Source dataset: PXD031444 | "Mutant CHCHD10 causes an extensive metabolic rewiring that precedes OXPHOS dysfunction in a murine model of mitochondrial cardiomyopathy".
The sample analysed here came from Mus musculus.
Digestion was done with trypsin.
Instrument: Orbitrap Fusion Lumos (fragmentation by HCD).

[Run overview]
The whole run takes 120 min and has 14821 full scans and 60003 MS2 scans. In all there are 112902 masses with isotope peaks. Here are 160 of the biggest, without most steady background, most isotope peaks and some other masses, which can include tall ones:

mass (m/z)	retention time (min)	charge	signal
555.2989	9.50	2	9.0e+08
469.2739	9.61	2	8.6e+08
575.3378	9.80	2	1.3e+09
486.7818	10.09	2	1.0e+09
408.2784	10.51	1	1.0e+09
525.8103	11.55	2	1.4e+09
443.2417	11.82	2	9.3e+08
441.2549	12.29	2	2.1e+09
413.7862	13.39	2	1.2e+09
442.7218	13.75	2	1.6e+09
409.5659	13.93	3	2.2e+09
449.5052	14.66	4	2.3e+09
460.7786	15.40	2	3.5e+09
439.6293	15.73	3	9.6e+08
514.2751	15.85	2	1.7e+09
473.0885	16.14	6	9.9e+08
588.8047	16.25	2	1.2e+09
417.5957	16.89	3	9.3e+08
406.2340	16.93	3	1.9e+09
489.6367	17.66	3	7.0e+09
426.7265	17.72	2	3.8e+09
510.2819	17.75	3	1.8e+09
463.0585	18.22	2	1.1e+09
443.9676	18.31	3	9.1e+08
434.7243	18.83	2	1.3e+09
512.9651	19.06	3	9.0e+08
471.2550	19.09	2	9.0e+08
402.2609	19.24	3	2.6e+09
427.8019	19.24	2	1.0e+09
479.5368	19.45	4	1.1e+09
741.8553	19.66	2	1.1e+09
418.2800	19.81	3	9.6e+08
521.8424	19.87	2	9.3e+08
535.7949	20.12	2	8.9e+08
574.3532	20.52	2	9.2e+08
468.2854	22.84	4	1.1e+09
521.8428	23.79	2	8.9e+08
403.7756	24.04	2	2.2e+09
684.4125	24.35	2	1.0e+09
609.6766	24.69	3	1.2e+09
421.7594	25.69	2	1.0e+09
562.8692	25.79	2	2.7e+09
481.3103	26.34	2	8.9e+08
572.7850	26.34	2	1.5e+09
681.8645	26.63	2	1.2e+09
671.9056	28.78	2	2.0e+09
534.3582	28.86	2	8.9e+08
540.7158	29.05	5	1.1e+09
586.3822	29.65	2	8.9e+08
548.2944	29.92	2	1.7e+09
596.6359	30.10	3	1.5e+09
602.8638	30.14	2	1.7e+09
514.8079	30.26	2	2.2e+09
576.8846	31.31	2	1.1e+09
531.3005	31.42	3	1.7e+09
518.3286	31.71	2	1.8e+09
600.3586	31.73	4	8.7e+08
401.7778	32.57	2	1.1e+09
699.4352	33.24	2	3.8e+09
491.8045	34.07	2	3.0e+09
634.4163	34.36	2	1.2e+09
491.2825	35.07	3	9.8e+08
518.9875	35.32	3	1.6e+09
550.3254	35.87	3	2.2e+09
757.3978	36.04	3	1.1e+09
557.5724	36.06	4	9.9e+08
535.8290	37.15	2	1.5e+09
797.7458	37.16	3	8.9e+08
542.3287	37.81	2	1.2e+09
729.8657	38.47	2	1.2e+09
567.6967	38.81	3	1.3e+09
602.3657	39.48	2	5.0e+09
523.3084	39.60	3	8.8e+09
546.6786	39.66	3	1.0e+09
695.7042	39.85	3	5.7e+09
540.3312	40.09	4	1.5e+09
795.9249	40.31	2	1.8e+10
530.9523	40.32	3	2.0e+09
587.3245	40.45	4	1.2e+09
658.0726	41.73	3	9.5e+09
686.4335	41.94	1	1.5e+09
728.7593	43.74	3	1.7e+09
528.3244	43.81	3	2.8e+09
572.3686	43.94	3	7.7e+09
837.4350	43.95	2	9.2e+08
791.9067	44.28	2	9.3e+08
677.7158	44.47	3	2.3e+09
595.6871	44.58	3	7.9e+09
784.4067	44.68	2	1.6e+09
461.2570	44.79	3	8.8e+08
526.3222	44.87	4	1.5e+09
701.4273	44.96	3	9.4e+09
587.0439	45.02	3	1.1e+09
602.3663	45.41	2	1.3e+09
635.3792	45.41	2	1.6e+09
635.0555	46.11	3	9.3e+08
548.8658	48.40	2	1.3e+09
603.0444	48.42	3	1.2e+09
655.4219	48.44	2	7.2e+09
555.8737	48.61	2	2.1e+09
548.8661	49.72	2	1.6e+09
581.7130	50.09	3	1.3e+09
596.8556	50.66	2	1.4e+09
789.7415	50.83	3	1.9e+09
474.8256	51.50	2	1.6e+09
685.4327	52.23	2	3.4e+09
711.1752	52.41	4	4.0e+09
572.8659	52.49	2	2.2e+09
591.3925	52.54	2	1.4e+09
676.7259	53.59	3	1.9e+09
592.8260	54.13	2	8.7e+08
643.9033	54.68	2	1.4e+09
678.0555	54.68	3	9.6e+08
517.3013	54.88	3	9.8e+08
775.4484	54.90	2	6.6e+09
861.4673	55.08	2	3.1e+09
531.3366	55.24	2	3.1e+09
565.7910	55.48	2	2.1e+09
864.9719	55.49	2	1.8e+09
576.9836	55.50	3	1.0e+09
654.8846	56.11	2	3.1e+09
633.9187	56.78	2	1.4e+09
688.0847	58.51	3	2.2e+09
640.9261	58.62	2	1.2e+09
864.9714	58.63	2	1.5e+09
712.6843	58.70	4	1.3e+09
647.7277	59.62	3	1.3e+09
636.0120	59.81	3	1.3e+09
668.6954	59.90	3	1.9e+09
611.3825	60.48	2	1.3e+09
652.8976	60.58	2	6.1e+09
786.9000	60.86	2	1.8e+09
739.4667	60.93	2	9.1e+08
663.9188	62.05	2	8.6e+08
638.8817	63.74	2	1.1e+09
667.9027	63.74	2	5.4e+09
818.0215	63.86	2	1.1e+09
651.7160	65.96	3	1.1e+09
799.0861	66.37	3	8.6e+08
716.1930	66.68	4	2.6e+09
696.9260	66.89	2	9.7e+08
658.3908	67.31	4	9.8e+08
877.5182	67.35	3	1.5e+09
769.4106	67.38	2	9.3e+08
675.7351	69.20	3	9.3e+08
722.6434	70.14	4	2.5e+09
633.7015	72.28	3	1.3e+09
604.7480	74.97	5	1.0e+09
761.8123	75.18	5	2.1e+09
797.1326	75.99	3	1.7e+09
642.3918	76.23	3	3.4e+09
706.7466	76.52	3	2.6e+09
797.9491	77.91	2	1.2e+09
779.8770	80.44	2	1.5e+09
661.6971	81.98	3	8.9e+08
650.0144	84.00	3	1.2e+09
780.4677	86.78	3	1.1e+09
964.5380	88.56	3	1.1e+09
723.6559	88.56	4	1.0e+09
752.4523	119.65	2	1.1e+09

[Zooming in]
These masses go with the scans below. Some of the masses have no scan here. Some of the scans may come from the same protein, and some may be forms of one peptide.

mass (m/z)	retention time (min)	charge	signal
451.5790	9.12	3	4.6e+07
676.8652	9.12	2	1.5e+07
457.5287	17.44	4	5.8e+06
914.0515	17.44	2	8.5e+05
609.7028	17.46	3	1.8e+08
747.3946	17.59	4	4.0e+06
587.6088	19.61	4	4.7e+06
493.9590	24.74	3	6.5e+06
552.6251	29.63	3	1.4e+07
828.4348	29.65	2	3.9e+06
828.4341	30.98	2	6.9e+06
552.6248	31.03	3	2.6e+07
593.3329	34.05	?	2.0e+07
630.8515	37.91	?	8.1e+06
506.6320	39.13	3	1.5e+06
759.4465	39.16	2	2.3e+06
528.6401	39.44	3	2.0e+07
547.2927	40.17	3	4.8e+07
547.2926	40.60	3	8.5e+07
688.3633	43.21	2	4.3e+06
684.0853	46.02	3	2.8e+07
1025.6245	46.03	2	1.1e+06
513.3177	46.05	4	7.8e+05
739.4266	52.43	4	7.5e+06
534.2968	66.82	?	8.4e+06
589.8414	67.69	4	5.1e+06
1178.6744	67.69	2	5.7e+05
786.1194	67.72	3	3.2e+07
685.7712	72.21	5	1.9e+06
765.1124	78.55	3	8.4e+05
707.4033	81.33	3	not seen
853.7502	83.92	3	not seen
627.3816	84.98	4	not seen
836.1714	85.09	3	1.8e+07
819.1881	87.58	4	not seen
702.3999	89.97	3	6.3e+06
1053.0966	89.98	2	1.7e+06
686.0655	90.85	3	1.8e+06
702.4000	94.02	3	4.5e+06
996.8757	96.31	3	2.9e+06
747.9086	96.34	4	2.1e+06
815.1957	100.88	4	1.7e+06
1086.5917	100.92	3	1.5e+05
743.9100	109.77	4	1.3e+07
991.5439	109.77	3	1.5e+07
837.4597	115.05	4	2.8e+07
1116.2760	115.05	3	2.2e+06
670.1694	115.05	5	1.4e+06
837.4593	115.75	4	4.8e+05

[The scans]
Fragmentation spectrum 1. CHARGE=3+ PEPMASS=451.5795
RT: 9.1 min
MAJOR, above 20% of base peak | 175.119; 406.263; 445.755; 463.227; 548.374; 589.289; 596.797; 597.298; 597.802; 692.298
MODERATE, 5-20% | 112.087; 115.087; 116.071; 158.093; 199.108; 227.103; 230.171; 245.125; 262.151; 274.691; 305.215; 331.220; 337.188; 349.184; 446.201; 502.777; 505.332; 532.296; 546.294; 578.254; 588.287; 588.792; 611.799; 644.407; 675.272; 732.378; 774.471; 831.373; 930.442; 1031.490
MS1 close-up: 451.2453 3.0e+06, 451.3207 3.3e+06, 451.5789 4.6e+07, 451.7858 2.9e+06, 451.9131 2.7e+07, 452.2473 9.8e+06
Peptide matches:
1. (tmtpro)-TVRNDNSSR: 99%
Fragment assignments: 175.12 (y1+), 262.15 (y2+), 349.18 (y3+), 463.23 (y4+), 578.25 (y5+), 692.30 (y6+), 406.26 (b1+), 505.33 (b2+), 331.22 (b3++), 445.76 (b5++), 502.78 (b6++), 546.29 (b7++), 158.09 (y1-NH3+), 245.13 (y2-NH3+), 446.20 (y4-NH3+), 675.27 (y6-NH3+), 831.37 (y7-NH3+), 930.44 (y8-NH3+), 644.41 (b3-NH3+), 112.09 (Imm-R-NH3), 305.22 (cleaved tag)

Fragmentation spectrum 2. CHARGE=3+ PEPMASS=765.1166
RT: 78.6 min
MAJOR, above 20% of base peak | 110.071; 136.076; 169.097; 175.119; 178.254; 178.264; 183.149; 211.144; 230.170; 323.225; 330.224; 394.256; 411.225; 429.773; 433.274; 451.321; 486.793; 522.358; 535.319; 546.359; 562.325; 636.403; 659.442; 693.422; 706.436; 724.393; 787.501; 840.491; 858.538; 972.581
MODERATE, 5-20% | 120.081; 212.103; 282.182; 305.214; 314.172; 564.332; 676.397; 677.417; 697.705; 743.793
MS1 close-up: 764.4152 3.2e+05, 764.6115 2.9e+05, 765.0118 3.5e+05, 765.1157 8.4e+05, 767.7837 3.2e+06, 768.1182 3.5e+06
Peptide matches:
1. (tmtpro)-QIIQANPALEAFGNAK(tmtpro): 90%
Fragment assignments: 451.32 (y1+), 522.36 (y2+), 636.40 (y3+), 693.42 (y4+), 840.49 (y5+), 433.27 (b1+), 546.36 (b2+), 659.44 (b3+), 787.50 (b4+), 858.54 (b5+), 972.58 (b6+), 676.40 (y4-NH3+), 169.10 (int. PA), 212.10 (int. NP), 282.18 (int. PAL), 314.17 (int. ALE), 411.23 (int. PALE), 120.08 (Imm-F), 305.21 (cleaved tag)

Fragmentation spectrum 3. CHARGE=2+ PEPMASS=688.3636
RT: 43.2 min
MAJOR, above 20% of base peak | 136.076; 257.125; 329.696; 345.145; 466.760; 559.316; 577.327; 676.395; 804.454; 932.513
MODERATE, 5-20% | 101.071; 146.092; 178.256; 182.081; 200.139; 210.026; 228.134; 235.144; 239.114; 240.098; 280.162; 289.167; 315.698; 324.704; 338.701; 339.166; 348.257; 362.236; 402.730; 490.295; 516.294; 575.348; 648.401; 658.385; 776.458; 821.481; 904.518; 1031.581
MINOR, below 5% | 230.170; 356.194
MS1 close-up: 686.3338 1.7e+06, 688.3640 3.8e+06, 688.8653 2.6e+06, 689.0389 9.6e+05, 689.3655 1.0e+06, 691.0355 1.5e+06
Peptide matches:
1. (tmtpro)-GQSVQQVYY: 99%
Fragment assignments: 182.08 (y1+), 345.15 (y2+), 362.24 (b1+), 490.30 (b2+), 577.33 (b3+), 676.40 (b4+), 804.45 (b5+), 932.51 (b6+), 1031.58 (b7+), 559.32 (b3-H2O+), 658.39 (b4-H2O+), 648.40 (a4+), 776.46 (a5+), 904.52 (a6+), 200.14 (int. VQ-CO), 228.13 (int. VQ), 257.13 (int. QQ), 356.19 (int. VQQ), 101.07 (Imm-Q), 136.08 (Imm-Y)

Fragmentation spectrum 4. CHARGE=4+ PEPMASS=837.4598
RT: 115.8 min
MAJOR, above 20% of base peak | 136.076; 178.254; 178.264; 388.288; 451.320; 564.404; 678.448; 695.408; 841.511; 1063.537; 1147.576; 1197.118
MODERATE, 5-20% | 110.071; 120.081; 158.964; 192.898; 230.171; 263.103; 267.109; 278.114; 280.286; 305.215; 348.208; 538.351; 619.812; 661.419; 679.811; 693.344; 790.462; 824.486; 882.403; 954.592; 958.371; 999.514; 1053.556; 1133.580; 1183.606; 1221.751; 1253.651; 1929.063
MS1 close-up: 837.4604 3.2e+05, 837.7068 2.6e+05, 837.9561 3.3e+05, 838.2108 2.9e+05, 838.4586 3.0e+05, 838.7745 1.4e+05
Peptide matches:
1. FDK(tmtpro)IEDMAMLTFLHEPAVLYNLK(tmtpro): 99%
Fragment assignments: 451.32 (y1+), 564.40 (y2+), 678.45 (y3+), 841.51 (y4+), 954.59 (y5+), 1221.75 (y8+), 263.10 (b2+), 695.41 (b3+), 348.21 (b3++), 1183.61 (b7+), 693.34 (b9++), 1063.54 (b15++), 1147.58 (b17++), 1197.12 (b18++), 1253.65 (b19++), 661.42 (y3-NH3+), 824.49 (y4-NH3+), 267.11 (int. HE), 278.11 (int. YN), 790.46 (int. DK(tmtpro)IE), 110.07 (Imm-H), 120.08 (Imm-F), 136.08 (Imm-Y), 305.22 (cleaved tag)

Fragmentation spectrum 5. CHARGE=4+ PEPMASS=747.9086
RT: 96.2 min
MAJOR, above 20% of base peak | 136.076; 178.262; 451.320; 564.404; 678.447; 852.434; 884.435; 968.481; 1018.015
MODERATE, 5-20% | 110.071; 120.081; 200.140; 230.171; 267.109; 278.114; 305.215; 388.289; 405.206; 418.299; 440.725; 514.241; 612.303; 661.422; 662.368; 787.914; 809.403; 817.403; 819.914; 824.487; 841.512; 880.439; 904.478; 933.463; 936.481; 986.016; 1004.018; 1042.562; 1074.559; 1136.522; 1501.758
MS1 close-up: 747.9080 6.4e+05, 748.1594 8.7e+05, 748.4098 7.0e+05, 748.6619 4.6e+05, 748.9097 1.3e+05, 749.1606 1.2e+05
Compared with scan 4, this peptide measures about 358.20 Da lighter. Recurring here: scan 4's y1+, y2+, y3+ and y4+. Shifted by that mass, divided by the ion's charge: that scan's b15++ to 884.44 (b12++ here), b17++ to 968.48 (b14++ here), b18++ to 1018.02 (b15++ here), b19++ to 1074.56 (b16++ here).
Peptide matches:
1. (tmtpro)-IEDM(ox)AM(ox)LTFLHEPAVLYNLK(tmtpro): 99%
Fragment assignments: 451.32 (y1+), 564.40 (y2+), 678.45 (y3+), 841.51 (y4+), 418.30 (b1+), 662.37 (b3+), 809.40 (b4+), 880.44 (b5+), 1501.76 (b10+), 819.91 (b11++), 884.44 (b12++), 968.48 (b14++), 1018.02 (b15++), 1074.56 (b16++), 661.42 (y3-NH3+), 824.49 (y4-NH3+), 267.11 (int. HE), 278.11 (int. YN), 110.07 (Imm-H), 120.08 (Imm-F), 136.08 (Imm-Y), 305.22 (cleaved tag)

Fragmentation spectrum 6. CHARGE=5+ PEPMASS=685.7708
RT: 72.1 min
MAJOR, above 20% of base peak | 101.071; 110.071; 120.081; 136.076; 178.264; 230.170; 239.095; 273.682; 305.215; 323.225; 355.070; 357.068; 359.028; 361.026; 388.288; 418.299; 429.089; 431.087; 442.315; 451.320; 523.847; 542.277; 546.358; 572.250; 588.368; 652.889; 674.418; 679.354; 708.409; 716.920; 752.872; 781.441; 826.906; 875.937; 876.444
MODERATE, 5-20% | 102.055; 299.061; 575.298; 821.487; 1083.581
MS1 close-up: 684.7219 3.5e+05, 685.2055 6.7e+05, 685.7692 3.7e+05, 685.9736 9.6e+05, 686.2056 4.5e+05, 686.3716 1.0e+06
Peptide matches:
1. (tmtpro)-LQQFFN(deam)HHM(ox)FVLEQEEYK(tmtpro)K(tmtpro): 95%
Fragment assignments: 451.32 (y1+), 442.32 (y2++), 523.85 (y3++), 588.37 (y4++), 652.89 (y5++), 716.92 (y6++), 781.44 (y7++), 418.30 (b1+), 546.36 (b2+), 674.42 (b3+), 821.49 (b4+), 1083.58 (b6+), 679.35 (b8++), 752.87 (b9++), 875.94 (b11++), 708.41 (y6-NH3++), 101.07 (Imm-Q), 102.06 (Imm-E), 110.07 (Imm-H), 120.08 (Imm-F), 136.08 (Imm-Y), 305.22 (cleaved tag), 876.44 (b11++ iso1)

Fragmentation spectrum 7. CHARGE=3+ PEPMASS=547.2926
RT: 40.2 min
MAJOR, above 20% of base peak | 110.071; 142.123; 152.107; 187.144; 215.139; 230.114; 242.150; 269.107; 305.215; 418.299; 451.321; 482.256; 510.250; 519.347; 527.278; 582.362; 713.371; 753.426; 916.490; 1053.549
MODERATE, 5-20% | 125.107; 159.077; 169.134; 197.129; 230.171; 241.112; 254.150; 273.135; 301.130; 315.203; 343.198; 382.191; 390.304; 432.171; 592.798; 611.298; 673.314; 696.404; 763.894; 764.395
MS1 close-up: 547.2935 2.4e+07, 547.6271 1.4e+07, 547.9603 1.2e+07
Peptide matches:
1. LTGAIMHYGNMK(tmtpro): 99%
Fragment assignments: 451.32 (y1+), 582.36 (y2+), 696.40 (y3+), 753.43 (y4+), 916.49 (y5+), 1053.55 (y6+), 527.28 (y6++), 592.80 (y7++), 713.37 (y10++), 763.89 (y11++), 215.14 (b2+), 343.20 (b4+), 197.13 (b2-H2O+), 254.15 (b3-H2O+), 187.14 (a2+), 315.20 (a4+), 159.08 (int. TG), 230.11 (int. TGA), 241.11 (int. MH-CO), 242.15 (int. GAI), 269.11 (int. MH), 273.14 (int. HY-CO), 301.13 (int. HY), 382.19 (int. IMH), 432.17 (int. MHY), 110.07 (Imm-H), 305.22 (cleaved tag), 764.40 (y11++ iso1)

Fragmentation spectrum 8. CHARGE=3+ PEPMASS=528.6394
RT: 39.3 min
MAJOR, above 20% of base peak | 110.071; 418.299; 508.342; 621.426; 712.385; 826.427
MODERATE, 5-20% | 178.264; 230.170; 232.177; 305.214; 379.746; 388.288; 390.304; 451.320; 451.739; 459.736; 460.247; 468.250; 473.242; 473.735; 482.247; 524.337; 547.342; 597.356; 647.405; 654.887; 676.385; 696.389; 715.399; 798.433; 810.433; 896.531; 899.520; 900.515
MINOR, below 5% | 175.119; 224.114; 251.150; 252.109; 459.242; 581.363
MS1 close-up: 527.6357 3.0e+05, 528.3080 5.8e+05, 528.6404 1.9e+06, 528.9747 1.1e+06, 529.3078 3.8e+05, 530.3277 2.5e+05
Peptide matches:
1. (tmtpro)-LYDNH(ox)LGK(tmtpro): 50%
2. none of these: 50%
Fragment assignments: 451.32 (y1+), 508.34 (y2+), 621.43 (y3+), 418.30 (b1+), 581.36 (b2+), 696.39 (b3+), 810.43 (b4+), 482.25 (b5++), 473.24 (b5-H2O++), 473.74 (b5-NH3++), 390.30 (a1+), 110.07 (Imm-H), 305.21 (cleaved tag)

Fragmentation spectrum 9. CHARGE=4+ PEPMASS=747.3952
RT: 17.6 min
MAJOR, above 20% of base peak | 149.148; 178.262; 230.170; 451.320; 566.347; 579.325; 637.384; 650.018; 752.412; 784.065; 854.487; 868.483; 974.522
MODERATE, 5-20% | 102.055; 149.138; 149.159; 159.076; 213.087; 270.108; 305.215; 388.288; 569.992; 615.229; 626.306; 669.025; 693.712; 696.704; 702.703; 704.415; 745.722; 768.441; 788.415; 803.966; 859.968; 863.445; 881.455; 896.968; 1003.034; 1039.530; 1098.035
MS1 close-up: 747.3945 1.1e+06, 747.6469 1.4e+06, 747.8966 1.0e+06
Peptide matches:
1. (tmtpro)-QK(tmtpro)QREEQAEPDGTEDADK(tmtpro): 99%
Fragment assignments: 451.32 (y1+), 566.35 (y2+), 637.38 (y3+), 752.41 (y4+), 881.46 (y5+), 1039.53 (y7+), 626.31 (y9++), 704.42 (b6++), 768.44 (b7++), 803.97 (b8++), 868.48 (b9++), 579.33 (b9+++), 974.52 (b11++), 650.02 (b11+++), 1003.03 (b12++), 669.03 (b12+++), 702.70 (b13+++), 745.72 (b14+++), 784.07 (b15+++), 863.45 (y5-H2O+), 859.97 (b9-NH3++), 159.08 (int. GT), 213.09 (int. PD), 270.11 (int. PDG), 615.23 (int. PDGTED), 102.06 (Imm-E), 305.22 (cleaved tag)

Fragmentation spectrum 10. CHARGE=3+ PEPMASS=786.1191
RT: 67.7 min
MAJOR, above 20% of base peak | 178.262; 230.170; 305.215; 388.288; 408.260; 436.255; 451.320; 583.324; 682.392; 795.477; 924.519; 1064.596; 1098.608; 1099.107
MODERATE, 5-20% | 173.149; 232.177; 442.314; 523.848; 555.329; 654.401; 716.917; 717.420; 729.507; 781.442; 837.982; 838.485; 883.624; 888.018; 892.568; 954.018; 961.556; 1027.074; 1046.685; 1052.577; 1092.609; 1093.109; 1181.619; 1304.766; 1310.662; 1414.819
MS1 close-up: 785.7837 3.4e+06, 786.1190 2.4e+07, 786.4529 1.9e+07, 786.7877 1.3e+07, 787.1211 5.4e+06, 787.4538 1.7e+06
Relative to scan 6, the neutral mass is about 1068.48 Da lighter. Recurring here: scan 6's y1+, y2++, y3++, y6++ and y7++.
Peptide matches:
1. (tmtpro)-MFVLEQEEYK(tmtpro)K(tmtpro): 99%
Fragment assignments: 451.32 (y1+), 883.62 (y2+), 442.31 (y2++), 1046.69 (y3+), 523.85 (y3++), 1304.77 (y5+), 716.92 (y6++), 781.44 (y7++), 837.98 (y8++), 436.26 (b1+), 583.32 (b2+), 682.39 (b3+), 795.48 (b4+), 924.52 (b5+), 1052.58 (b6+), 1181.62 (b7+), 1310.66 (b8+), 1414.82 (y6-H2O+), 408.26 (a1+), 555.33 (a2+), 654.40 (a3+), 305.22 (cleaved tag), 717.42 (y6++ iso1), 838.49 (y8++ iso1)

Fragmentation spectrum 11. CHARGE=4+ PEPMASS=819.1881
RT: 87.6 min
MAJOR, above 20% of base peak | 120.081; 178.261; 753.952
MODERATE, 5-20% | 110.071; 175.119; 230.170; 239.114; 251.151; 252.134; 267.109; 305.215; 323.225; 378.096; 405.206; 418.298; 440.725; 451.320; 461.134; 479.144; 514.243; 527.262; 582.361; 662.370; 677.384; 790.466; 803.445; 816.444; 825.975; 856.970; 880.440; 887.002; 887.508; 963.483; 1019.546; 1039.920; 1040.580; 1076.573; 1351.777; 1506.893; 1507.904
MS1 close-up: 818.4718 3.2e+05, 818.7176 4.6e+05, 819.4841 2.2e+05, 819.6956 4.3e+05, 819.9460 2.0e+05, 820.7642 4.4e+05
Relative to scan 5, this peptide measures about 285.12 Da heavier. The peaks in common include scan 5's b1+, b3+ and b5+.
Peptide matches:
1. (tmtpro)-IEDM(ox)AM(ox)LTFLHEPAVLYNLK(tmtpro)ER: 90%
Fragment assignments: 175.12 (y1+), 1506.89 (y10+), 753.95 (y10++), 887.00 (y12++), 418.30 (b1+), 662.37 (b3+), 880.44 (b5+), 816.44 (b5-CH4SO+), 963.48 (b6-CH4SO+), 527.26 (int. FLHE), 110.07 (Imm-H), 120.08 (Imm-F), 305.22 (cleaved tag), 887.51 (y12++ iso1), 1507.90 (y10+ iso1)

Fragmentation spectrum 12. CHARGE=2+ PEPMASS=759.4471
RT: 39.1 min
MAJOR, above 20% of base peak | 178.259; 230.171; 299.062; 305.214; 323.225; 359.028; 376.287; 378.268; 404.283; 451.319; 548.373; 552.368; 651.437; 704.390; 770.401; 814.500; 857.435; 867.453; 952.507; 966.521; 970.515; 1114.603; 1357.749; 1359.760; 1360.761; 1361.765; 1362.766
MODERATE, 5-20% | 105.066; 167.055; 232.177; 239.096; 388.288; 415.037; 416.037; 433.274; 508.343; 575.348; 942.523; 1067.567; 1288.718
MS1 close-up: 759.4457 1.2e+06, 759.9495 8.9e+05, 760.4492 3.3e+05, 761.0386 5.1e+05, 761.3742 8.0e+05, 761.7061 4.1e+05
Peptide matches:
1. (tmtpro)-VGNEYVTK(tmtpro): 99%
Fragment assignments: 451.32 (y1+), 552.37 (y2+), 651.44 (y3+), 814.50 (y4+), 1114.60 (y7+), 404.28 (b1+), 575.35 (b3+), 704.39 (b4+), 867.45 (b5+), 966.52 (b6+), 1067.57 (b7+), 376.29 (a1+), 305.21 (cleaved tag)

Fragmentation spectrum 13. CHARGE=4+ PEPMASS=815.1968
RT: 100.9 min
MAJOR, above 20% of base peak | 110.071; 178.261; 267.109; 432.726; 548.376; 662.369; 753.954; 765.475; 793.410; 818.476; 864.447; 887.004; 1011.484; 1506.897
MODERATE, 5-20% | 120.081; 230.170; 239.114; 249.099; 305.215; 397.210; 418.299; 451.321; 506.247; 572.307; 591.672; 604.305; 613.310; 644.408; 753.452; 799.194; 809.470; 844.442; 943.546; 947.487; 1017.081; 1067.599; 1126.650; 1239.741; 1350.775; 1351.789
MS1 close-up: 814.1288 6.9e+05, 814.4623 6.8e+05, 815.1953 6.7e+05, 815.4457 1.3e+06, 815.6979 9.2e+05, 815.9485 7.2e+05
Against scan 11, this peptide measures about 15.97 Da lighter. The peaks in common include that scan's b1+, b3+, y10+, y10++ and y12++.
Peptide matches:
1. (tmtpro)-IEDMAM(ox)LTFLHEPAVLYNLK(tmtpro)ER: 99%
Fragment assignments: 1126.65 (y6+), 1239.74 (y7+), 1506.90 (y10+), 753.95 (y10++), 818.48 (y11++), 887.00 (y12++), 591.67 (y12+++), 943.55 (y13++), 1017.08 (y14++), 1067.60 (y15++), 947.49 (y21+++), 418.30 (b1+), 662.37 (b3+), 793.41 (b4+), 864.45 (b5+), 1011.48 (b6+), 809.47 (y11-H2O++), 799.19 (p-CH4SO++++), 239.11 (int. HE-CO), 249.10 (int. HE-H2O), 267.11 (int. HE), 397.21 (int. EPAV), 110.07 (Imm-H), 120.08 (Imm-F), 305.22 (cleaved tag)

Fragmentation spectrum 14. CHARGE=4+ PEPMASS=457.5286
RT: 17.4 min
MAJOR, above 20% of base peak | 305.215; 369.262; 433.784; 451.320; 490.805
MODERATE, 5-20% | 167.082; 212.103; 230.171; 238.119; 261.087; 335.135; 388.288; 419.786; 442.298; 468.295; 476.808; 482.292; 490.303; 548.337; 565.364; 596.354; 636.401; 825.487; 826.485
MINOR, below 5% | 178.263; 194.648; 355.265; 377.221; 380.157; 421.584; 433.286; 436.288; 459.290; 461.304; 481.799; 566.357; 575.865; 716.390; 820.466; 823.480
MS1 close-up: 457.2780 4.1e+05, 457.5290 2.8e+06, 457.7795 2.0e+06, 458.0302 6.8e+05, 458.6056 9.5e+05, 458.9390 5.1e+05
Peptide matches:
1. (tmtpro)-K(tmtpro)ENPNANK(tmtpro): 99%
Fragment assignments: 451.32 (y1+), 565.36 (y2+), 636.40 (y3+), 369.26 (b1++), 433.78 (b2++), 490.81 (b3++), 596.35 (b5++), 548.34 (y2-NH3+), 481.80 (b3-H2O++), 482.29 (b3-NH3++), 212.10 (int. NP), 305.22 (cleaved tag)

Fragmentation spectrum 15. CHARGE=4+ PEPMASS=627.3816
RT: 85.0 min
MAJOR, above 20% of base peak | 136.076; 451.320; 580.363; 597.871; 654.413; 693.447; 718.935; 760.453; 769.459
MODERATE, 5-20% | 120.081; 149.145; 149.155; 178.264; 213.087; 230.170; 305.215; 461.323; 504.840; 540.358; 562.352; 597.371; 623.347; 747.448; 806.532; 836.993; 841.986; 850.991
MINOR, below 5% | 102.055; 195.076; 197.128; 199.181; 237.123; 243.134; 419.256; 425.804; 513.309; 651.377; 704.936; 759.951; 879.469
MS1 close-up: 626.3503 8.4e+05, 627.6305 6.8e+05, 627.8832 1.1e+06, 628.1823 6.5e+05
Peptide matches:
1. (tmtpro)-K(tmtpro)LASADIETYLLEK(tmtpro): 99%
Fragment assignments: 451.32 (y1+), 580.36 (y2+), 693.45 (y3+), 806.53 (y4+), 425.80 (b2++), 461.32 (b3++), 504.84 (b4++), 540.36 (b5++), 597.87 (b6++), 654.41 (b7++), 718.94 (b8++), 769.46 (b9++), 850.99 (b10++), 562.35 (y2-H2O+), 760.45 (b9-H2O++), 841.99 (b10-H2O++), 243.13 (int. IE), 102.06 (Imm-E), 136.08 (Imm-Y), 305.22 (cleaved tag)

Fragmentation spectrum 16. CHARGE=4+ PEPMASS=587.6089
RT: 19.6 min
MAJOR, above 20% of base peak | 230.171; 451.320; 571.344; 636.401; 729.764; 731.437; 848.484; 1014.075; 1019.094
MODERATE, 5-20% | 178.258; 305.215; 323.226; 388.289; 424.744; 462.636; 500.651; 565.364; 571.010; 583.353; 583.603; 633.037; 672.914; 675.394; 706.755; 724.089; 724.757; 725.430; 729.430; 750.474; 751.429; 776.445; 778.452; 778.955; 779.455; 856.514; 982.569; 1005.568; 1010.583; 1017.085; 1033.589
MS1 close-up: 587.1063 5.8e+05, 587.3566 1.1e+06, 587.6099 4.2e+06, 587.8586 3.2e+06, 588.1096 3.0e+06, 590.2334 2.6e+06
Compared with scan 14, the neutral mass is about 520.32 Da heavier. Recurring here: scan 14's y1+, y2+ and y3+. Shifted by that mass, divided by the ion's charge: that scan's b5++ to 856.51 (b7++ here).
Peptide matches:
1. (tmtpro)-SK(tmtpro)K(tmtpro)ENPN(deam)ANK(tmtpro): 99%
Fragment assignments: 451.32 (y1+), 565.36 (y2+), 636.40 (y3+), 751.43 (y4+), 848.48 (y5+), 424.74 (y5++), 462.64 (b4+++), 750.47 (b5++), 500.65 (b5+++), 856.51 (b7++), 571.34 (b7+++), 633.04 (b9+++), 583.35 (p-NH3++++), 305.22 (cleaved tag), 583.60 (p-NH3++++ iso1)

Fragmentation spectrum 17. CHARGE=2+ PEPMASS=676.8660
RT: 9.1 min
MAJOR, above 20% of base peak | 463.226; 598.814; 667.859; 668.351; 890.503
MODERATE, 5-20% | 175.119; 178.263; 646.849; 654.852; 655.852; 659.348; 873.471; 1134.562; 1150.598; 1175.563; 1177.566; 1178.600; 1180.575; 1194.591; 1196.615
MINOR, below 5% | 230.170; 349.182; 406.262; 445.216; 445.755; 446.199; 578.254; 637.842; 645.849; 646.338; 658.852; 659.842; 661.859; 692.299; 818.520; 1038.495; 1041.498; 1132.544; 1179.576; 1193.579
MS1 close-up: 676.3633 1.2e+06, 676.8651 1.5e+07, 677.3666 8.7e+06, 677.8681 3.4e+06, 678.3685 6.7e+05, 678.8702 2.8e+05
The same neutral mass as scan 1, at another charge and at about the same time. Shared peaks include that scan's b1+, b5++, y1+, y3+, y4+, y5+ and y6+.
Peptide matches:
1. (tmtpro)-TVRNDNSSR: 99%
Fragment assignments: 175.12 (y1+), 349.18 (y3+), 463.23 (y4+), 578.25 (y5+), 692.30 (y6+), 406.26 (b1+), 890.50 (b5+), 445.76 (b5++), 1178.60 (b8+), 445.22 (y4-H2O+), 446.20 (y4-NH3+), 873.47 (b5-NH3+), 667.86 (p-H2O++), 668.35 (p-NH3++)

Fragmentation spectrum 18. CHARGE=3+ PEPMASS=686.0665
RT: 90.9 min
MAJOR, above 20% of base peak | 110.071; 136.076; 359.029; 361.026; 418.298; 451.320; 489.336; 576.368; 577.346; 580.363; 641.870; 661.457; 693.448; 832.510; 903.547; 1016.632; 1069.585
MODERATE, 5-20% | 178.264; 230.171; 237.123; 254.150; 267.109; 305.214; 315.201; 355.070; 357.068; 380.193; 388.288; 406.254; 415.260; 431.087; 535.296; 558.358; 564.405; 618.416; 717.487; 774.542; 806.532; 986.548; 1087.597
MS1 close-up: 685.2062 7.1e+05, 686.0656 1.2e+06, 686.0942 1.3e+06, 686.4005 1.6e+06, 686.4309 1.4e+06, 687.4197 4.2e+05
Peptide matches:
1. (tmtpro)-LASAD(-h2o)IETYLLEK(tmtpro): 50%
2. (tmtpro)-LASADIE(-h2o)TYLLEK(tmtpro): 20%
3. (tmtpro)-LAS(-h2o)ADIETYLLEK(tmtpro): 10%
4. none of these: 20%
Fragment assignments for the first candidate: 451.32 (y1+), 580.36 (y2+), 693.45 (y3+), 806.53 (y4+), 418.30 (b1+), 489.34 (b2+), 576.37 (b3+), 986.55 (b7+), 1087.60 (b8+), 558.36 (b3-H2O+), 1069.59 (b8-H2O+), 136.08 (Imm-Y), 305.21 (cleaved tag)

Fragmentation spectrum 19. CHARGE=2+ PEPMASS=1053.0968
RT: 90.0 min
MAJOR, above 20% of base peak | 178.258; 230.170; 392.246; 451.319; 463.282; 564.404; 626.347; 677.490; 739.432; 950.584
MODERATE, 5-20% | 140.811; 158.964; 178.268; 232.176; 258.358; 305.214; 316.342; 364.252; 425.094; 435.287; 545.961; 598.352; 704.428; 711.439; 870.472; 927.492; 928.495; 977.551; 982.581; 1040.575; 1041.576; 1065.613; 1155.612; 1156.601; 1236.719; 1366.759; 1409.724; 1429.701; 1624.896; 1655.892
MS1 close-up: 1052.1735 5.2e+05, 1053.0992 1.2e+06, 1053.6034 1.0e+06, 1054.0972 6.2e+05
Peptide matches:
1. (tmtpro)-SAYLMGLN(deam)SADLLK(tmtpro): 99%
Fragment assignments: 451.32 (y1+), 564.40 (y2+), 677.49 (y3+), 950.58 (y6+), 1065.61 (y7+), 1366.76 (y10+), 392.25 (b1+), 463.28 (b2+), 626.35 (b3+), 739.43 (b4+), 870.47 (b5+), 927.49 (b6+), 1040.58 (b7+), 1155.61 (b8+), 1624.90 (y12-H2O+), 364.25 (a1+), 435.29 (a2+), 598.35 (a3+), 711.44 (a4+), 305.21 (cleaved tag), 928.50 (b6+ iso1), 1041.58 (b7+ iso1)

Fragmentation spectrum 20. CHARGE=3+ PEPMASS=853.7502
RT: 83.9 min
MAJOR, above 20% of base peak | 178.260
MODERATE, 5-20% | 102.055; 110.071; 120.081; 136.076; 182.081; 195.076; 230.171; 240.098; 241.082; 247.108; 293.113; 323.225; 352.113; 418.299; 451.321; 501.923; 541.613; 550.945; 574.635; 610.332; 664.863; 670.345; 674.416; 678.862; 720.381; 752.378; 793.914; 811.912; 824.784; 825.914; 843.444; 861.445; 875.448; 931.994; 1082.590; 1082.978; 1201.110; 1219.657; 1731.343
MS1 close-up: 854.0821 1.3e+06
Peptide matches:
1. (tmtpro)-LQQFFNHHM(ox)FVLEQEEY: 98%
Fragment assignments: 182.08 (y1+), 418.30 (b1+), 674.42 (b3+), 1082.59 (b6+), 1219.66 (b7+), 610.33 (b7++), 678.86 (b8++), 752.38 (b9++), 825.91 (b10++), 875.45 (b11++), 931.99 (b12++), 293.11 (y2-H2O+), 670.35 (b8-NH3++), 102.06 (Imm-E), 110.07 (Imm-H), 120.08 (Imm-F), 136.08 (Imm-Y)

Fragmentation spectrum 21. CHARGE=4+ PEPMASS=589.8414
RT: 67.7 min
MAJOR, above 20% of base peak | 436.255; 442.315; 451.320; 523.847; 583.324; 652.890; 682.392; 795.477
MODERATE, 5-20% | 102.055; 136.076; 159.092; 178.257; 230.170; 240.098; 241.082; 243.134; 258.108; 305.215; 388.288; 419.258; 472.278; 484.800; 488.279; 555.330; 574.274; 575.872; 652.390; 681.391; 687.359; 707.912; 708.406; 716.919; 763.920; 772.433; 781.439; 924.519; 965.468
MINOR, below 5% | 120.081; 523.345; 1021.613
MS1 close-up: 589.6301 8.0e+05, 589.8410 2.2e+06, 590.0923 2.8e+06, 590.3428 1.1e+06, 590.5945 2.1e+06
Same neutral mass as scan 10, in a different charge state and at about the same time. The peaks in common include that scan's b3+, b4+, b5+, y1+, y2++, y3++, y6++ and y7++.
Peptide matches:
1. (tmtpro)-MFVLEQEEYK(tmtpro)K(tmtpro): 99%
Fragment assignments: 451.32 (y1+), 442.32 (y2++), 523.85 (y3++), 652.89 (y5++), 716.92 (y6++), 781.44 (y7++), 436.26 (b1+), 583.32 (b2+), 682.39 (b3+), 795.48 (b4+), 924.52 (b5+), 707.91 (y6-H2O++), 708.41 (y6-NH3++), 772.43 (y7-H2O++), 555.33 (a2+), 240.10 (int. EQ-H2O), 243.13 (int. LE), 258.11 (int. EQ), 102.06 (Imm-E), 120.08 (Imm-F), 136.08 (Imm-Y), 305.22 (cleaved tag)

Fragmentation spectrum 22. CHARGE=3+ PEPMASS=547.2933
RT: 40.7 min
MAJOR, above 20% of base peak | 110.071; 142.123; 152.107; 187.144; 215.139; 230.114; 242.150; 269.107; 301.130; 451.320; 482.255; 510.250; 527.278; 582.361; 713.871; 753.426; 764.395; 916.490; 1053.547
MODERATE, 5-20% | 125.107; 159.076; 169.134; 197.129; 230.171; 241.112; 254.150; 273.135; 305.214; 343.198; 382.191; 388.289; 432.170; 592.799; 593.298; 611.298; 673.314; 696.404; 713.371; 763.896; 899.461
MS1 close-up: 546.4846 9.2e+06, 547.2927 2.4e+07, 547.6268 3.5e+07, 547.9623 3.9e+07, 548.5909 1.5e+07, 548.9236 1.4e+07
Same precursor as scan 7. Shared peaks include that scan's y3+, y4+, y5+, y6+, y6++, y7++, y10++ and y11++.
Peptide matches:
1. LTGAIMHYGNMK(tmtpro): 99%
Fragment assignments: 451.32 (y1+), 582.36 (y2+), 696.40 (y3+), 753.43 (y4+), 916.49 (y5+), 1053.55 (y6+), 527.28 (y6++), 592.80 (y7++), 713.37 (y10++), 763.90 (y11++), 215.14 (b2+), 343.20 (b4+), 899.46 (y5-NH3+), 197.13 (b2-H2O+), 254.15 (b3-H2O+), 187.14 (a2+), 159.08 (int. TG), 230.11 (int. TGA), 241.11 (int. MH-CO), 242.15 (int. GAI), 269.11 (int. MH), 273.14 (int. HY-CO), 301.13 (int. HY), 382.19 (int. IMH), 432.17 (int. MHY), 110.07 (Imm-H), 305.21 (cleaved tag), 593.30 (y7++ iso1), 713.87 (y10++ iso1)

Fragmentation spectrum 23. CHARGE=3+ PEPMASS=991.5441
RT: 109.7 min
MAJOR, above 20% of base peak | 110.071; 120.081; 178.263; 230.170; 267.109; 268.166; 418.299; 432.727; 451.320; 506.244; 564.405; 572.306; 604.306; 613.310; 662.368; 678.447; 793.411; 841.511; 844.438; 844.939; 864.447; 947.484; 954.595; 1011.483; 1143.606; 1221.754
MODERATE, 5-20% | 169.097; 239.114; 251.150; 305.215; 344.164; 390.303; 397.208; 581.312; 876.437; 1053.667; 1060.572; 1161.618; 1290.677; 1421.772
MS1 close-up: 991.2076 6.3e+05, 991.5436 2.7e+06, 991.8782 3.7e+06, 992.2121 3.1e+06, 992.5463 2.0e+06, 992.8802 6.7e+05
Relative to scan 5, the neutral mass is about 15.99 Da lighter. The peaks in common include that scan's b1+, b3+, y1+, y2+, y3+ and y4+. Moved by the same mass, divided by the ion's charge: scan 5's b4+ to 793.41, b5+ to 864.45, b12++ to 876.44.
Peptide matches:
1. (tmtpro)-IEDMAM(ox)LTFLHEPAVLYNLK(tmtpro): 99%
Fragment assignments: 451.32 (y1+), 564.41 (y2+), 678.45 (y3+), 841.51 (y4+), 954.60 (y5+), 1053.67 (y6+), 1221.75 (y8+), 418.30 (b1+), 662.37 (b3+), 793.41 (b4+), 864.45 (b5+), 1011.48 (b6+), 876.44 (b12++), 947.48 (b6-CH4SO+), 1060.57 (b7-CH4SO+), 1161.62 (b8-CH4SO+), 1421.77 (b10-CH4SO+), 390.30 (a1+), 169.10 (int. PA), 239.11 (int. HE-CO), 251.15 (int. LH), 267.11 (int. HE), 268.17 (int. PAV), 397.21 (int. EPAV), 110.07 (Imm-H), 120.08 (Imm-F), 305.22 (cleaved tag)

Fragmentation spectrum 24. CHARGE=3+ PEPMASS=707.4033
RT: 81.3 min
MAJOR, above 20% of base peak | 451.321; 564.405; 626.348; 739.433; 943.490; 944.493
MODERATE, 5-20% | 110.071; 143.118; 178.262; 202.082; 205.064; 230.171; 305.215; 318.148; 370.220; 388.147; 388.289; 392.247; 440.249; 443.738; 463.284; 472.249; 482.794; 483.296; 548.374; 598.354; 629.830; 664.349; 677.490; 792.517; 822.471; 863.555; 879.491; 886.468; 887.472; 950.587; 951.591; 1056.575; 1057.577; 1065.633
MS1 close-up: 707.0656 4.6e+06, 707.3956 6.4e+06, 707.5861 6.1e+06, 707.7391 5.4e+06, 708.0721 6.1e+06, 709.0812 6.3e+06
Against scan 19, the neutral mass is about 15.01 Da heavier. Recurring here: that scan's b1+, b2+, b3+, b4+, y1+, y2+, y3+ and y6+.
Peptide matches:
1. (tmtpro)-SAYLM(ox)GLNSADLLK(tmtpro): 99%
Fragment assignments: 451.32 (y1+), 564.41 (y2+), 677.49 (y3+), 792.52 (y4+), 863.56 (y5+), 950.59 (y6+), 392.25 (b1+), 463.28 (b2+), 626.35 (b3+), 739.43 (b4+), 886.47 (b5+), 943.49 (b6+), 1056.58 (b7+), 822.47 (b5-CH4SO+), 879.49 (b6-CH4SO+), 598.35 (a3+), 202.08 (int. NS), 205.06 (int. M(ox)G), 318.15 (int. LM(ox)G), 388.15 (int. NSAD), 305.22 (cleaved tag), 887.47 (b5+ iso1), 944.49 (b6+ iso1), 951.59 (y6+ iso1)

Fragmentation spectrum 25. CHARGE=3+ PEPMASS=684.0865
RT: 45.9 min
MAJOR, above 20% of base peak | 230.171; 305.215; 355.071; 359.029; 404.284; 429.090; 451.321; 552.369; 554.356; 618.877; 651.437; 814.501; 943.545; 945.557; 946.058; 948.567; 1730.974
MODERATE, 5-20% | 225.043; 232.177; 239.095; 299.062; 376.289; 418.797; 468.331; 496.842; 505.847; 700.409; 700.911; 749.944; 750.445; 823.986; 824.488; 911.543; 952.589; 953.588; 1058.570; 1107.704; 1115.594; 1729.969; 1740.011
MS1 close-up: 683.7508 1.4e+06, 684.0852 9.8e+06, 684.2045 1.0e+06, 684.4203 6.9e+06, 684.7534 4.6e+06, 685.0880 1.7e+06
Against scan 12, the neutral mass is about 532.36 Da heavier. The peaks in common include that scan's b1+, y1+, y2+, y3+ and y4+. Shifted by that mass: that scan's b3+ to 1107.70 (b5+ here).
Peptide matches:
1. (tmtpro)-VK(tmtpro)VGN(deam)EYVTK(tmtpro): 99%
Fragment assignments: 451.32 (y1+), 552.37 (y2+), 651.44 (y3+), 814.50 (y4+), 943.55 (y5+), 1058.57 (y6+), 1115.59 (y7+), 823.99 (y9++), 404.28 (b1+), 418.80 (b2++), 468.33 (b3++), 496.84 (b4++), 1107.70 (b5+), 554.36 (b5++), 618.88 (b6++), 700.41 (b7++), 749.94 (b8++), 376.29 (a1+), 305.22 (cleaved tag), 700.91 (b7++ iso1), 750.45 (b8++ iso1), 824.49 (y9++ iso1)

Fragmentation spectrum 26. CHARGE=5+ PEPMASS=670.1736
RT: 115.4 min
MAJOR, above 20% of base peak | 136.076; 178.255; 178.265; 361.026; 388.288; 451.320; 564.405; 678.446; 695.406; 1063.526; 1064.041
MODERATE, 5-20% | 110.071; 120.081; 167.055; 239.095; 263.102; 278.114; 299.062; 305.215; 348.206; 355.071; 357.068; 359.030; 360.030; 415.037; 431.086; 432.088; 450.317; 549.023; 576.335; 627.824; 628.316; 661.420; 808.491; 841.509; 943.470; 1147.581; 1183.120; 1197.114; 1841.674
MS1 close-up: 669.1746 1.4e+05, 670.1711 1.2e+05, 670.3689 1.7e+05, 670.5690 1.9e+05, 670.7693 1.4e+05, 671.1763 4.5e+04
The same neutral mass as scan 4, at another charge and at about the same time. Recurring here: scan 4's b3++, b15++, b17++, b18++, y1+, y2+, y3+ and y4+.
Peptide matches:
1. FDK(tmtpro)IEDMAMLTFLHEPAVLYNLK(tmtpro): 90%
Fragment assignments: 451.32 (y1+), 564.41 (y2+), 678.45 (y3+), 841.51 (y4+), 263.10 (b2+), 695.41 (b3+), 348.21 (b3++), 808.49 (b4+), 627.82 (b8++), 1063.53 (b15++), 1147.58 (b17++), 1197.11 (b18++), 661.42 (y3-NH3+), 278.11 (int. YN), 110.07 (Imm-H), 120.08 (Imm-F), 136.08 (Imm-Y), 305.22 (cleaved tag)

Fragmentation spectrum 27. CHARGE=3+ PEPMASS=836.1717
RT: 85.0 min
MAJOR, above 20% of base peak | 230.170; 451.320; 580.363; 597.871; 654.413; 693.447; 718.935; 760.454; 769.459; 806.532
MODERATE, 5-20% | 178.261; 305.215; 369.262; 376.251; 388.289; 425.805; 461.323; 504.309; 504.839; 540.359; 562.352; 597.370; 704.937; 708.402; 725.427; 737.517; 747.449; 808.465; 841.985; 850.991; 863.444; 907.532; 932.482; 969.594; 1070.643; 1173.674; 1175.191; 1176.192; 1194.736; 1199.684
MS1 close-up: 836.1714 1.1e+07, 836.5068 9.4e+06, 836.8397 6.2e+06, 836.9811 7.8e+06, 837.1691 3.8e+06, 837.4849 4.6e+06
Same neutral mass as scan 15, at another charge and at about the same time. Recurring here: that scan's b7++, b8++, b9++, b10++, y1+, y2+, y3+ and y4+.
Peptide matches:
1. (tmtpro)-K(tmtpro)LASADIETYLLEK(tmtpro): 99%
Fragment assignments: 451.32 (y1+), 580.36 (y2+), 693.45 (y3+), 806.53 (y4+), 969.59 (y5+), 1070.64 (y6+), 1199.68 (y7+), 737.52 (b1+), 369.26 (b1++), 425.81 (b2++), 461.32 (b3++), 504.84 (b4++), 540.36 (b5++), 1194.74 (b6+), 597.87 (b6++), 654.41 (b7++), 718.94 (b8++), 769.46 (b9++), 850.99 (b10++), 907.53 (b11++), 562.35 (y2-H2O+), 760.45 (b9-H2O++), 841.99 (b10-H2O++), 305.22 (cleaved tag)

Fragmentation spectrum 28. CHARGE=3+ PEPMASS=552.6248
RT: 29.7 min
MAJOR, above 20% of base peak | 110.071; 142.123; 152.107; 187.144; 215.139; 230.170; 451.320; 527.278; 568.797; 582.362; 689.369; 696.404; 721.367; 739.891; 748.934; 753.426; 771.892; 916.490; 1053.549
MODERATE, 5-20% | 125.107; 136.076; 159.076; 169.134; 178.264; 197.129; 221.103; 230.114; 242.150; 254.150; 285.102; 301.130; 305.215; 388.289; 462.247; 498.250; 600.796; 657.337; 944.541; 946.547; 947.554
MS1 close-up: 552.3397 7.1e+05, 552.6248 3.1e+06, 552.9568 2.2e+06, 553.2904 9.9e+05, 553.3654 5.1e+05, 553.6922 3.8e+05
Relative to scan 22, this peptide measures about 15.99 Da heavier. The peaks in common include scan 22's b2+, y1+, y2+, y3+, y4+, y5+, y6+ and y6++. Moved by the same mass, divided by the ion's charge: that scan's y7++ to 600.80, y10++ to 721.37, y11++ to 771.89.
Peptide matches:
1. LTGAIM(ox)HYGNMK(tmtpro): 99%
Fragment assignments: 451.32 (y1+), 582.36 (y2+), 696.40 (y3+), 753.43 (y4+), 916.49 (y5+), 1053.55 (y6+), 527.28 (y6++), 600.80 (y7++), 657.34 (y8++), 721.37 (y10++), 771.89 (y11++), 215.14 (b2+), 568.80 (y7-CH4SO++), 689.37 (y10-CH4SO++), 739.89 (y11-CH4SO++), 197.13 (b2-H2O+), 254.15 (b3-H2O+), 187.14 (a2+), 159.08 (int. TG), 230.11 (int. TGA), 242.15 (int. GAI), 285.10 (int. M(ox)H), 301.13 (int. HY), 110.07 (Imm-H), 136.08 (Imm-Y), 305.22 (cleaved tag)

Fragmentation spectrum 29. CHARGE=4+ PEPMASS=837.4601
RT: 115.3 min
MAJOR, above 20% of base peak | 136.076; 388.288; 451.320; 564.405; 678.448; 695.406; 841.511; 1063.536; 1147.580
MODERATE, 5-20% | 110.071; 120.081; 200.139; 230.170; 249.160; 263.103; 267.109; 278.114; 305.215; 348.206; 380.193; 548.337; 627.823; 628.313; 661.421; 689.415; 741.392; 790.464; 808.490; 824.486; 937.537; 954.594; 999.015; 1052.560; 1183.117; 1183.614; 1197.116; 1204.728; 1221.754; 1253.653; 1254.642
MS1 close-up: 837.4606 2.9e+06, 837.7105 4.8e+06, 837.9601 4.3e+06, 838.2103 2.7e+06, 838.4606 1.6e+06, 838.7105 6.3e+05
Same precursor as scan 4. The peaks in common include that scan's b18++, b19++, y1+, y2+, y3+, y4+, y5+ and y8+.
Peptide matches:
1. FDK(tmtpro)IEDMAMLTFLHEPAVLYNLK(tmtpro): 99%
Fragment assignments: 451.32 (y1+), 564.41 (y2+), 678.45 (y3+), 841.51 (y4+), 954.59 (y5+), 1221.75 (y8+), 263.10 (b2+), 695.41 (b3+), 348.21 (b3++), 808.49 (b4+), 937.54 (b5+), 1052.56 (b6+), 1254.64 (b8+), 627.82 (b8++), 999.02 (b14++), 1063.54 (b15++), 1147.58 (b17++), 1197.12 (b18++), 1253.65 (b19++), 661.42 (y3-NH3+), 824.49 (y4-NH3+), 1204.73 (y8-NH3+), 267.11 (int. HE), 278.11 (int. YN), 380.19 (int. LHE), 548.34 (int. DK(tmtpro)), 790.46 (int. DK(tmtpro)IE), 110.07 (Imm-H), 120.08 (Imm-F), 136.08 (Imm-Y), 305.22 (cleaved tag)

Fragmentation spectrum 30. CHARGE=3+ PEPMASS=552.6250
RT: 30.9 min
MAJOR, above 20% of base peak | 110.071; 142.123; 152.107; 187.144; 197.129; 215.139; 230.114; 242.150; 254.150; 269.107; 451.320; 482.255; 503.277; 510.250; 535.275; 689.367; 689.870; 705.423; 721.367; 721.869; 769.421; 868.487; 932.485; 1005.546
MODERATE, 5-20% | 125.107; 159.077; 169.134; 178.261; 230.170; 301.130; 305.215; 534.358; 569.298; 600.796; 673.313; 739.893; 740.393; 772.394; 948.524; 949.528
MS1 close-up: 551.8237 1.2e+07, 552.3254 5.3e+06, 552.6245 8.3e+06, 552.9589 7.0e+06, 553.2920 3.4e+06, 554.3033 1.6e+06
The same precursor as scan 28. A modification may sit on another residue here, which would move the fragments between the two sites. Shared peaks include scan 28's b2+, y1+, y7++ and y10++.
Peptide matches:
1. LTGAIMHYGNM(ox)K(tmtpro): 99%
Fragment assignments: 451.32 (y1+), 769.42 (y4+), 932.49 (y5+), 535.28 (y6++), 600.80 (y7++), 721.37 (y10++), 215.14 (b2+), 534.36 (y2-CH4SO+), 705.42 (y4-CH4SO+), 868.49 (y5-CH4SO+), 1005.55 (y6-CH4SO+), 503.28 (y6-CH4SO++), 689.37 (y10-CH4SO++), 197.13 (b2-H2O+), 254.15 (b3-H2O+), 187.14 (a2+), 230.11 (int. TGA), 242.15 (int. GAI), 110.07 (Imm-H), 305.22 (cleaved tag), 689.87 (y10-CH4SO++ iso1), 721.87 (y10++ iso1)

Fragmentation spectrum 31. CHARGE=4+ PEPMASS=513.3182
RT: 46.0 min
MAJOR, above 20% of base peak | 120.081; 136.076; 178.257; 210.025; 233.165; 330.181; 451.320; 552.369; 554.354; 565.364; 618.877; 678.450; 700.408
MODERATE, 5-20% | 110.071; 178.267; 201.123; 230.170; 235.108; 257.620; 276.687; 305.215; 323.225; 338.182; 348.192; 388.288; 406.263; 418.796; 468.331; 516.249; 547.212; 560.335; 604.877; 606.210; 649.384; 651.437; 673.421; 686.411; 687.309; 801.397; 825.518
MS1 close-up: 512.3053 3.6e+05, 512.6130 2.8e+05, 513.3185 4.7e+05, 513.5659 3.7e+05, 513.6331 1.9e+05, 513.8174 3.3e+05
Same neutral mass as scan 25, at another charge and at about the same time. Recurring here: scan 25's b2++, b3++, b5++, b6++, b7++, y1+, y2+ and y3+.
Peptide matches:
1. (tmtpro)-VK(tmtpro)VGN(deam)EYVTK(tmtpro): 95%
Fragment assignments: 451.32 (y1+), 552.37 (y2+), 276.69 (y2++), 651.44 (y3+), 418.80 (b2++), 468.33 (b3++), 554.35 (b5++), 618.88 (b6++), 700.41 (b7++), 136.08 (Imm-Y), 305.22 (cleaved tag)

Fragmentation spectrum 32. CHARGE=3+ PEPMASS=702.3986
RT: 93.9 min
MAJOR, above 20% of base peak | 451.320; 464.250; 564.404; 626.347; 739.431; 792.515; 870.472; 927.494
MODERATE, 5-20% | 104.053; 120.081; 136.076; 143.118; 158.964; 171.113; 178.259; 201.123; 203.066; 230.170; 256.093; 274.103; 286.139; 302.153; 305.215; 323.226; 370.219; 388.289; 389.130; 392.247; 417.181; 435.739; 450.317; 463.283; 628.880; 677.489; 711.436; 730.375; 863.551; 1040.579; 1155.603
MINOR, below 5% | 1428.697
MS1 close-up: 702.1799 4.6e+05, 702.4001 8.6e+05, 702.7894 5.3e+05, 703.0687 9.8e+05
The same neutral mass as scan 19, at another charge, but 4 min later. Recurring here: that scan's b4+, b5+, b6+, b7+, b8+, y1+, y2+ and y3+.
Peptide matches:
1. (tmtpro)-SAYLMGLN(deam)SADLLK(tmtpro): 98%
Fragment assignments: 451.32 (y1+), 564.40 (y2+), 677.49 (y3+), 792.52 (y4+), 863.55 (y5+), 392.25 (b1+), 463.28 (b2+), 626.35 (b3+), 739.43 (b4+), 870.47 (b5+), 927.49 (b6+), 1040.58 (b7+), 1155.60 (b8+), 1428.70 (b11+), 711.44 (a4+), 143.12 (int. GL-CO), 171.11 (int. GL), 203.07 (int. N(deam)S), 256.09 (int. N(deam)SA-H2O), 274.10 (int. N(deam)SA), 286.14 (int. GLN(deam)), 302.15 (int. LMG), 389.13 (int. N(deam)SAD), 417.18 (int. MGLN(deam)), 104.05 (Imm-M), 136.08 (Imm-Y), 305.22 (cleaved tag)

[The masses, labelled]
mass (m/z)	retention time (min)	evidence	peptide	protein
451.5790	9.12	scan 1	(tmtpro)-TVRNDNSSR	Myh6 (or a close relative)
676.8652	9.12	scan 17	(tmtpro)-TVRNDNSSR	Myh6 (or a close relative)
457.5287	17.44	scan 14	(tmtpro)-K(tmtpro)ENPNANK(tmtpro)	Myh6
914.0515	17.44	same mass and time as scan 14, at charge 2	(tmtpro)-K(tmtpro)ENPNANK(tmtpro)	Myh6
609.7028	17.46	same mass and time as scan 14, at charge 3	(tmtpro)-K(tmtpro)ENPNANK(tmtpro)	Myh6
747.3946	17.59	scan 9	(tmtpro)-QK(tmtpro)QREEQAEPDGTEDADK(tmtpro)	Myh6
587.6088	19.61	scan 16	(tmtpro)-SK(tmtpro)K(tmtpro)ENPN(deam)ANK(tmtpro)	Myh6
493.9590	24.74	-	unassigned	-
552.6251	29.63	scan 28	LTGAIM(ox)HYGNMK(tmtpro)	Myh6
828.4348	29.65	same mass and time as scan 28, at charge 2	LTGAIM(ox)HYGNMK(tmtpro)	Myh6
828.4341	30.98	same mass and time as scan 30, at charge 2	LTGAIMHYGNM(ox)K(tmtpro)	Myh6
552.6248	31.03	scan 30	LTGAIMHYGNM(ox)K(tmtpro)	Myh6
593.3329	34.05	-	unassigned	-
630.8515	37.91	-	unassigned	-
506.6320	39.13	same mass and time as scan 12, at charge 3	(tmtpro)-VGNEYVTK(tmtpro)	Myh6 (or a close relative)
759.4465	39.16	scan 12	(tmtpro)-VGNEYVTK(tmtpro)	Myh6 (or a close relative)
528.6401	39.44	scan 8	(tmtpro)-LYDNH(ox)LGK(tmtpro) (only a guess)	Myh6 (or a close relative), if the peptide is right
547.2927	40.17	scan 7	LTGAIMHYGNMK(tmtpro)	Myh6
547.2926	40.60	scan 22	LTGAIMHYGNMK(tmtpro)	Myh6
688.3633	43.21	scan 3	(tmtpro)-GQSVQQVYY	Myh6
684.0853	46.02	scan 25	(tmtpro)-VK(tmtpro)VGN(deam)EYVTK(tmtpro)	Myh6 (or a close relative)
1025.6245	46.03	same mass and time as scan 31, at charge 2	(tmtpro)-VK(tmtpro)VGN(deam)EYVTK(tmtpro)	Myh6 (or a close relative)
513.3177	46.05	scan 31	(tmtpro)-VK(tmtpro)VGN(deam)EYVTK(tmtpro)	Myh6 (or a close relative)
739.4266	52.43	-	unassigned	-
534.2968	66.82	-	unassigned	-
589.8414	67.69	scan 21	(tmtpro)-MFVLEQEEYK(tmtpro)K(tmtpro)	Myh6 (or a close relative)
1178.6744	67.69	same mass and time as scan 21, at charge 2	(tmtpro)-MFVLEQEEYK(tmtpro)K(tmtpro)	Myh6 (or a close relative)
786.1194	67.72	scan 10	(tmtpro)-MFVLEQEEYK(tmtpro)K(tmtpro)	Myh6 (or a close relative)
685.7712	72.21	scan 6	(tmtpro)-LQQFFN(deam)HHM(ox)FVLEQEEYK(tmtpro)K(tmtpro)	Myh6 (or a close relative)
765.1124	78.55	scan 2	(tmtpro)-QIIQANPALEAFGNAK(tmtpro)	Myh6 (or a close relative)
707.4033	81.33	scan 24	(tmtpro)-SAYLM(ox)GLNSADLLK(tmtpro)	Myh6 (or a close relative)
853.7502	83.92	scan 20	(tmtpro)-LQQFFNHHM(ox)FVLEQEEY	Myh6 (or a close relative)
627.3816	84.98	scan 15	(tmtpro)-K(tmtpro)LASADIETYLLEK(tmtpro)	Myh6 (or a close relative)
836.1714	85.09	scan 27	(tmtpro)-K(tmtpro)LASADIETYLLEK(tmtpro)	Myh6 (or a close relative)
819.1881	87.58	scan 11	(tmtpro)-IEDM(ox)AM(ox)LTFLHEPAVLYNLK(tmtpro)ER	Myh6 (or a close relative)
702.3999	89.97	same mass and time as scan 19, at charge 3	(tmtpro)-SAYLMGLN(deam)SADLLK(tmtpro)	Myh6 (or a close relative)
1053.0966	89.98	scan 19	(tmtpro)-SAYLMGLN(deam)SADLLK(tmtpro)	Myh6 (or a close relative)
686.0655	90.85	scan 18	(tmtpro)-LASAD(-h2o)IETYLLEK(tmtpro) (only a guess)	Myh6 (or a close relative), if the peptide is right
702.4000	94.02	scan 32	(tmtpro)-SAYLMGLN(deam)SADLLK(tmtpro)	Myh6 (or a close relative)
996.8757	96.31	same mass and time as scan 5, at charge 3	(tmtpro)-IEDM(ox)AM(ox)LTFLHEPAVLYNLK(tmtpro)	Myh6 (or a close relative)
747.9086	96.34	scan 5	(tmtpro)-IEDM(ox)AM(ox)LTFLHEPAVLYNLK(tmtpro)	Myh6 (or a close relative)
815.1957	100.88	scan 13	(tmtpro)-IEDMAM(ox)LTFLHEPAVLYNLK(tmtpro)ER	Myh6 (or a close relative)
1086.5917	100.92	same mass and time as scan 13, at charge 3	(tmtpro)-IEDMAM(ox)LTFLHEPAVLYNLK(tmtpro)ER	Myh6 (or a close relative)
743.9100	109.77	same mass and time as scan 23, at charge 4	(tmtpro)-IEDMAM(ox)LTFLHEPAVLYNLK(tmtpro)	Myh6 (or a close relative)
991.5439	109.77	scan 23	(tmtpro)-IEDMAM(ox)LTFLHEPAVLYNLK(tmtpro)	Myh6 (or a close relative)
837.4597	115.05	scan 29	FDK(tmtpro)IEDMAMLTFLHEPAVLYNLK(tmtpro)	Myh6 (or a close relative)
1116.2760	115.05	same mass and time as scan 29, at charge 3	FDK(tmtpro)IEDMAMLTFLHEPAVLYNLK(tmtpro)	Myh6 (or a close relative)
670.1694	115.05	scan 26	FDK(tmtpro)IEDMAMLTFLHEPAVLYNLK(tmtpro)	Myh6 (or a close relative)
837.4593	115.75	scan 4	FDK(tmtpro)IEDMAMLTFLHEPAVLYNLK(tmtpro)	Myh6 (or a close relative)

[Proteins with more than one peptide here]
- Scans 1, 2, 3, 4, 5, 6, 7, 9, 10, 11, 12, 13, 14, 15, 16, 17, 19, 20, 21, 22, 23, 24, 25, 26, 27, 28, 29, 30, 31 and 32: 17 peptides of Myosin-6 (Myh6, Q02566). These scans cover residues 84-108, 205-214, 220-244, 258-271, 353-364, 367-398, 405-423 and 486-504 of its 1938 residues. 12 of the peptides could also come from a close relative. Scans 8 and 18 may belong here too.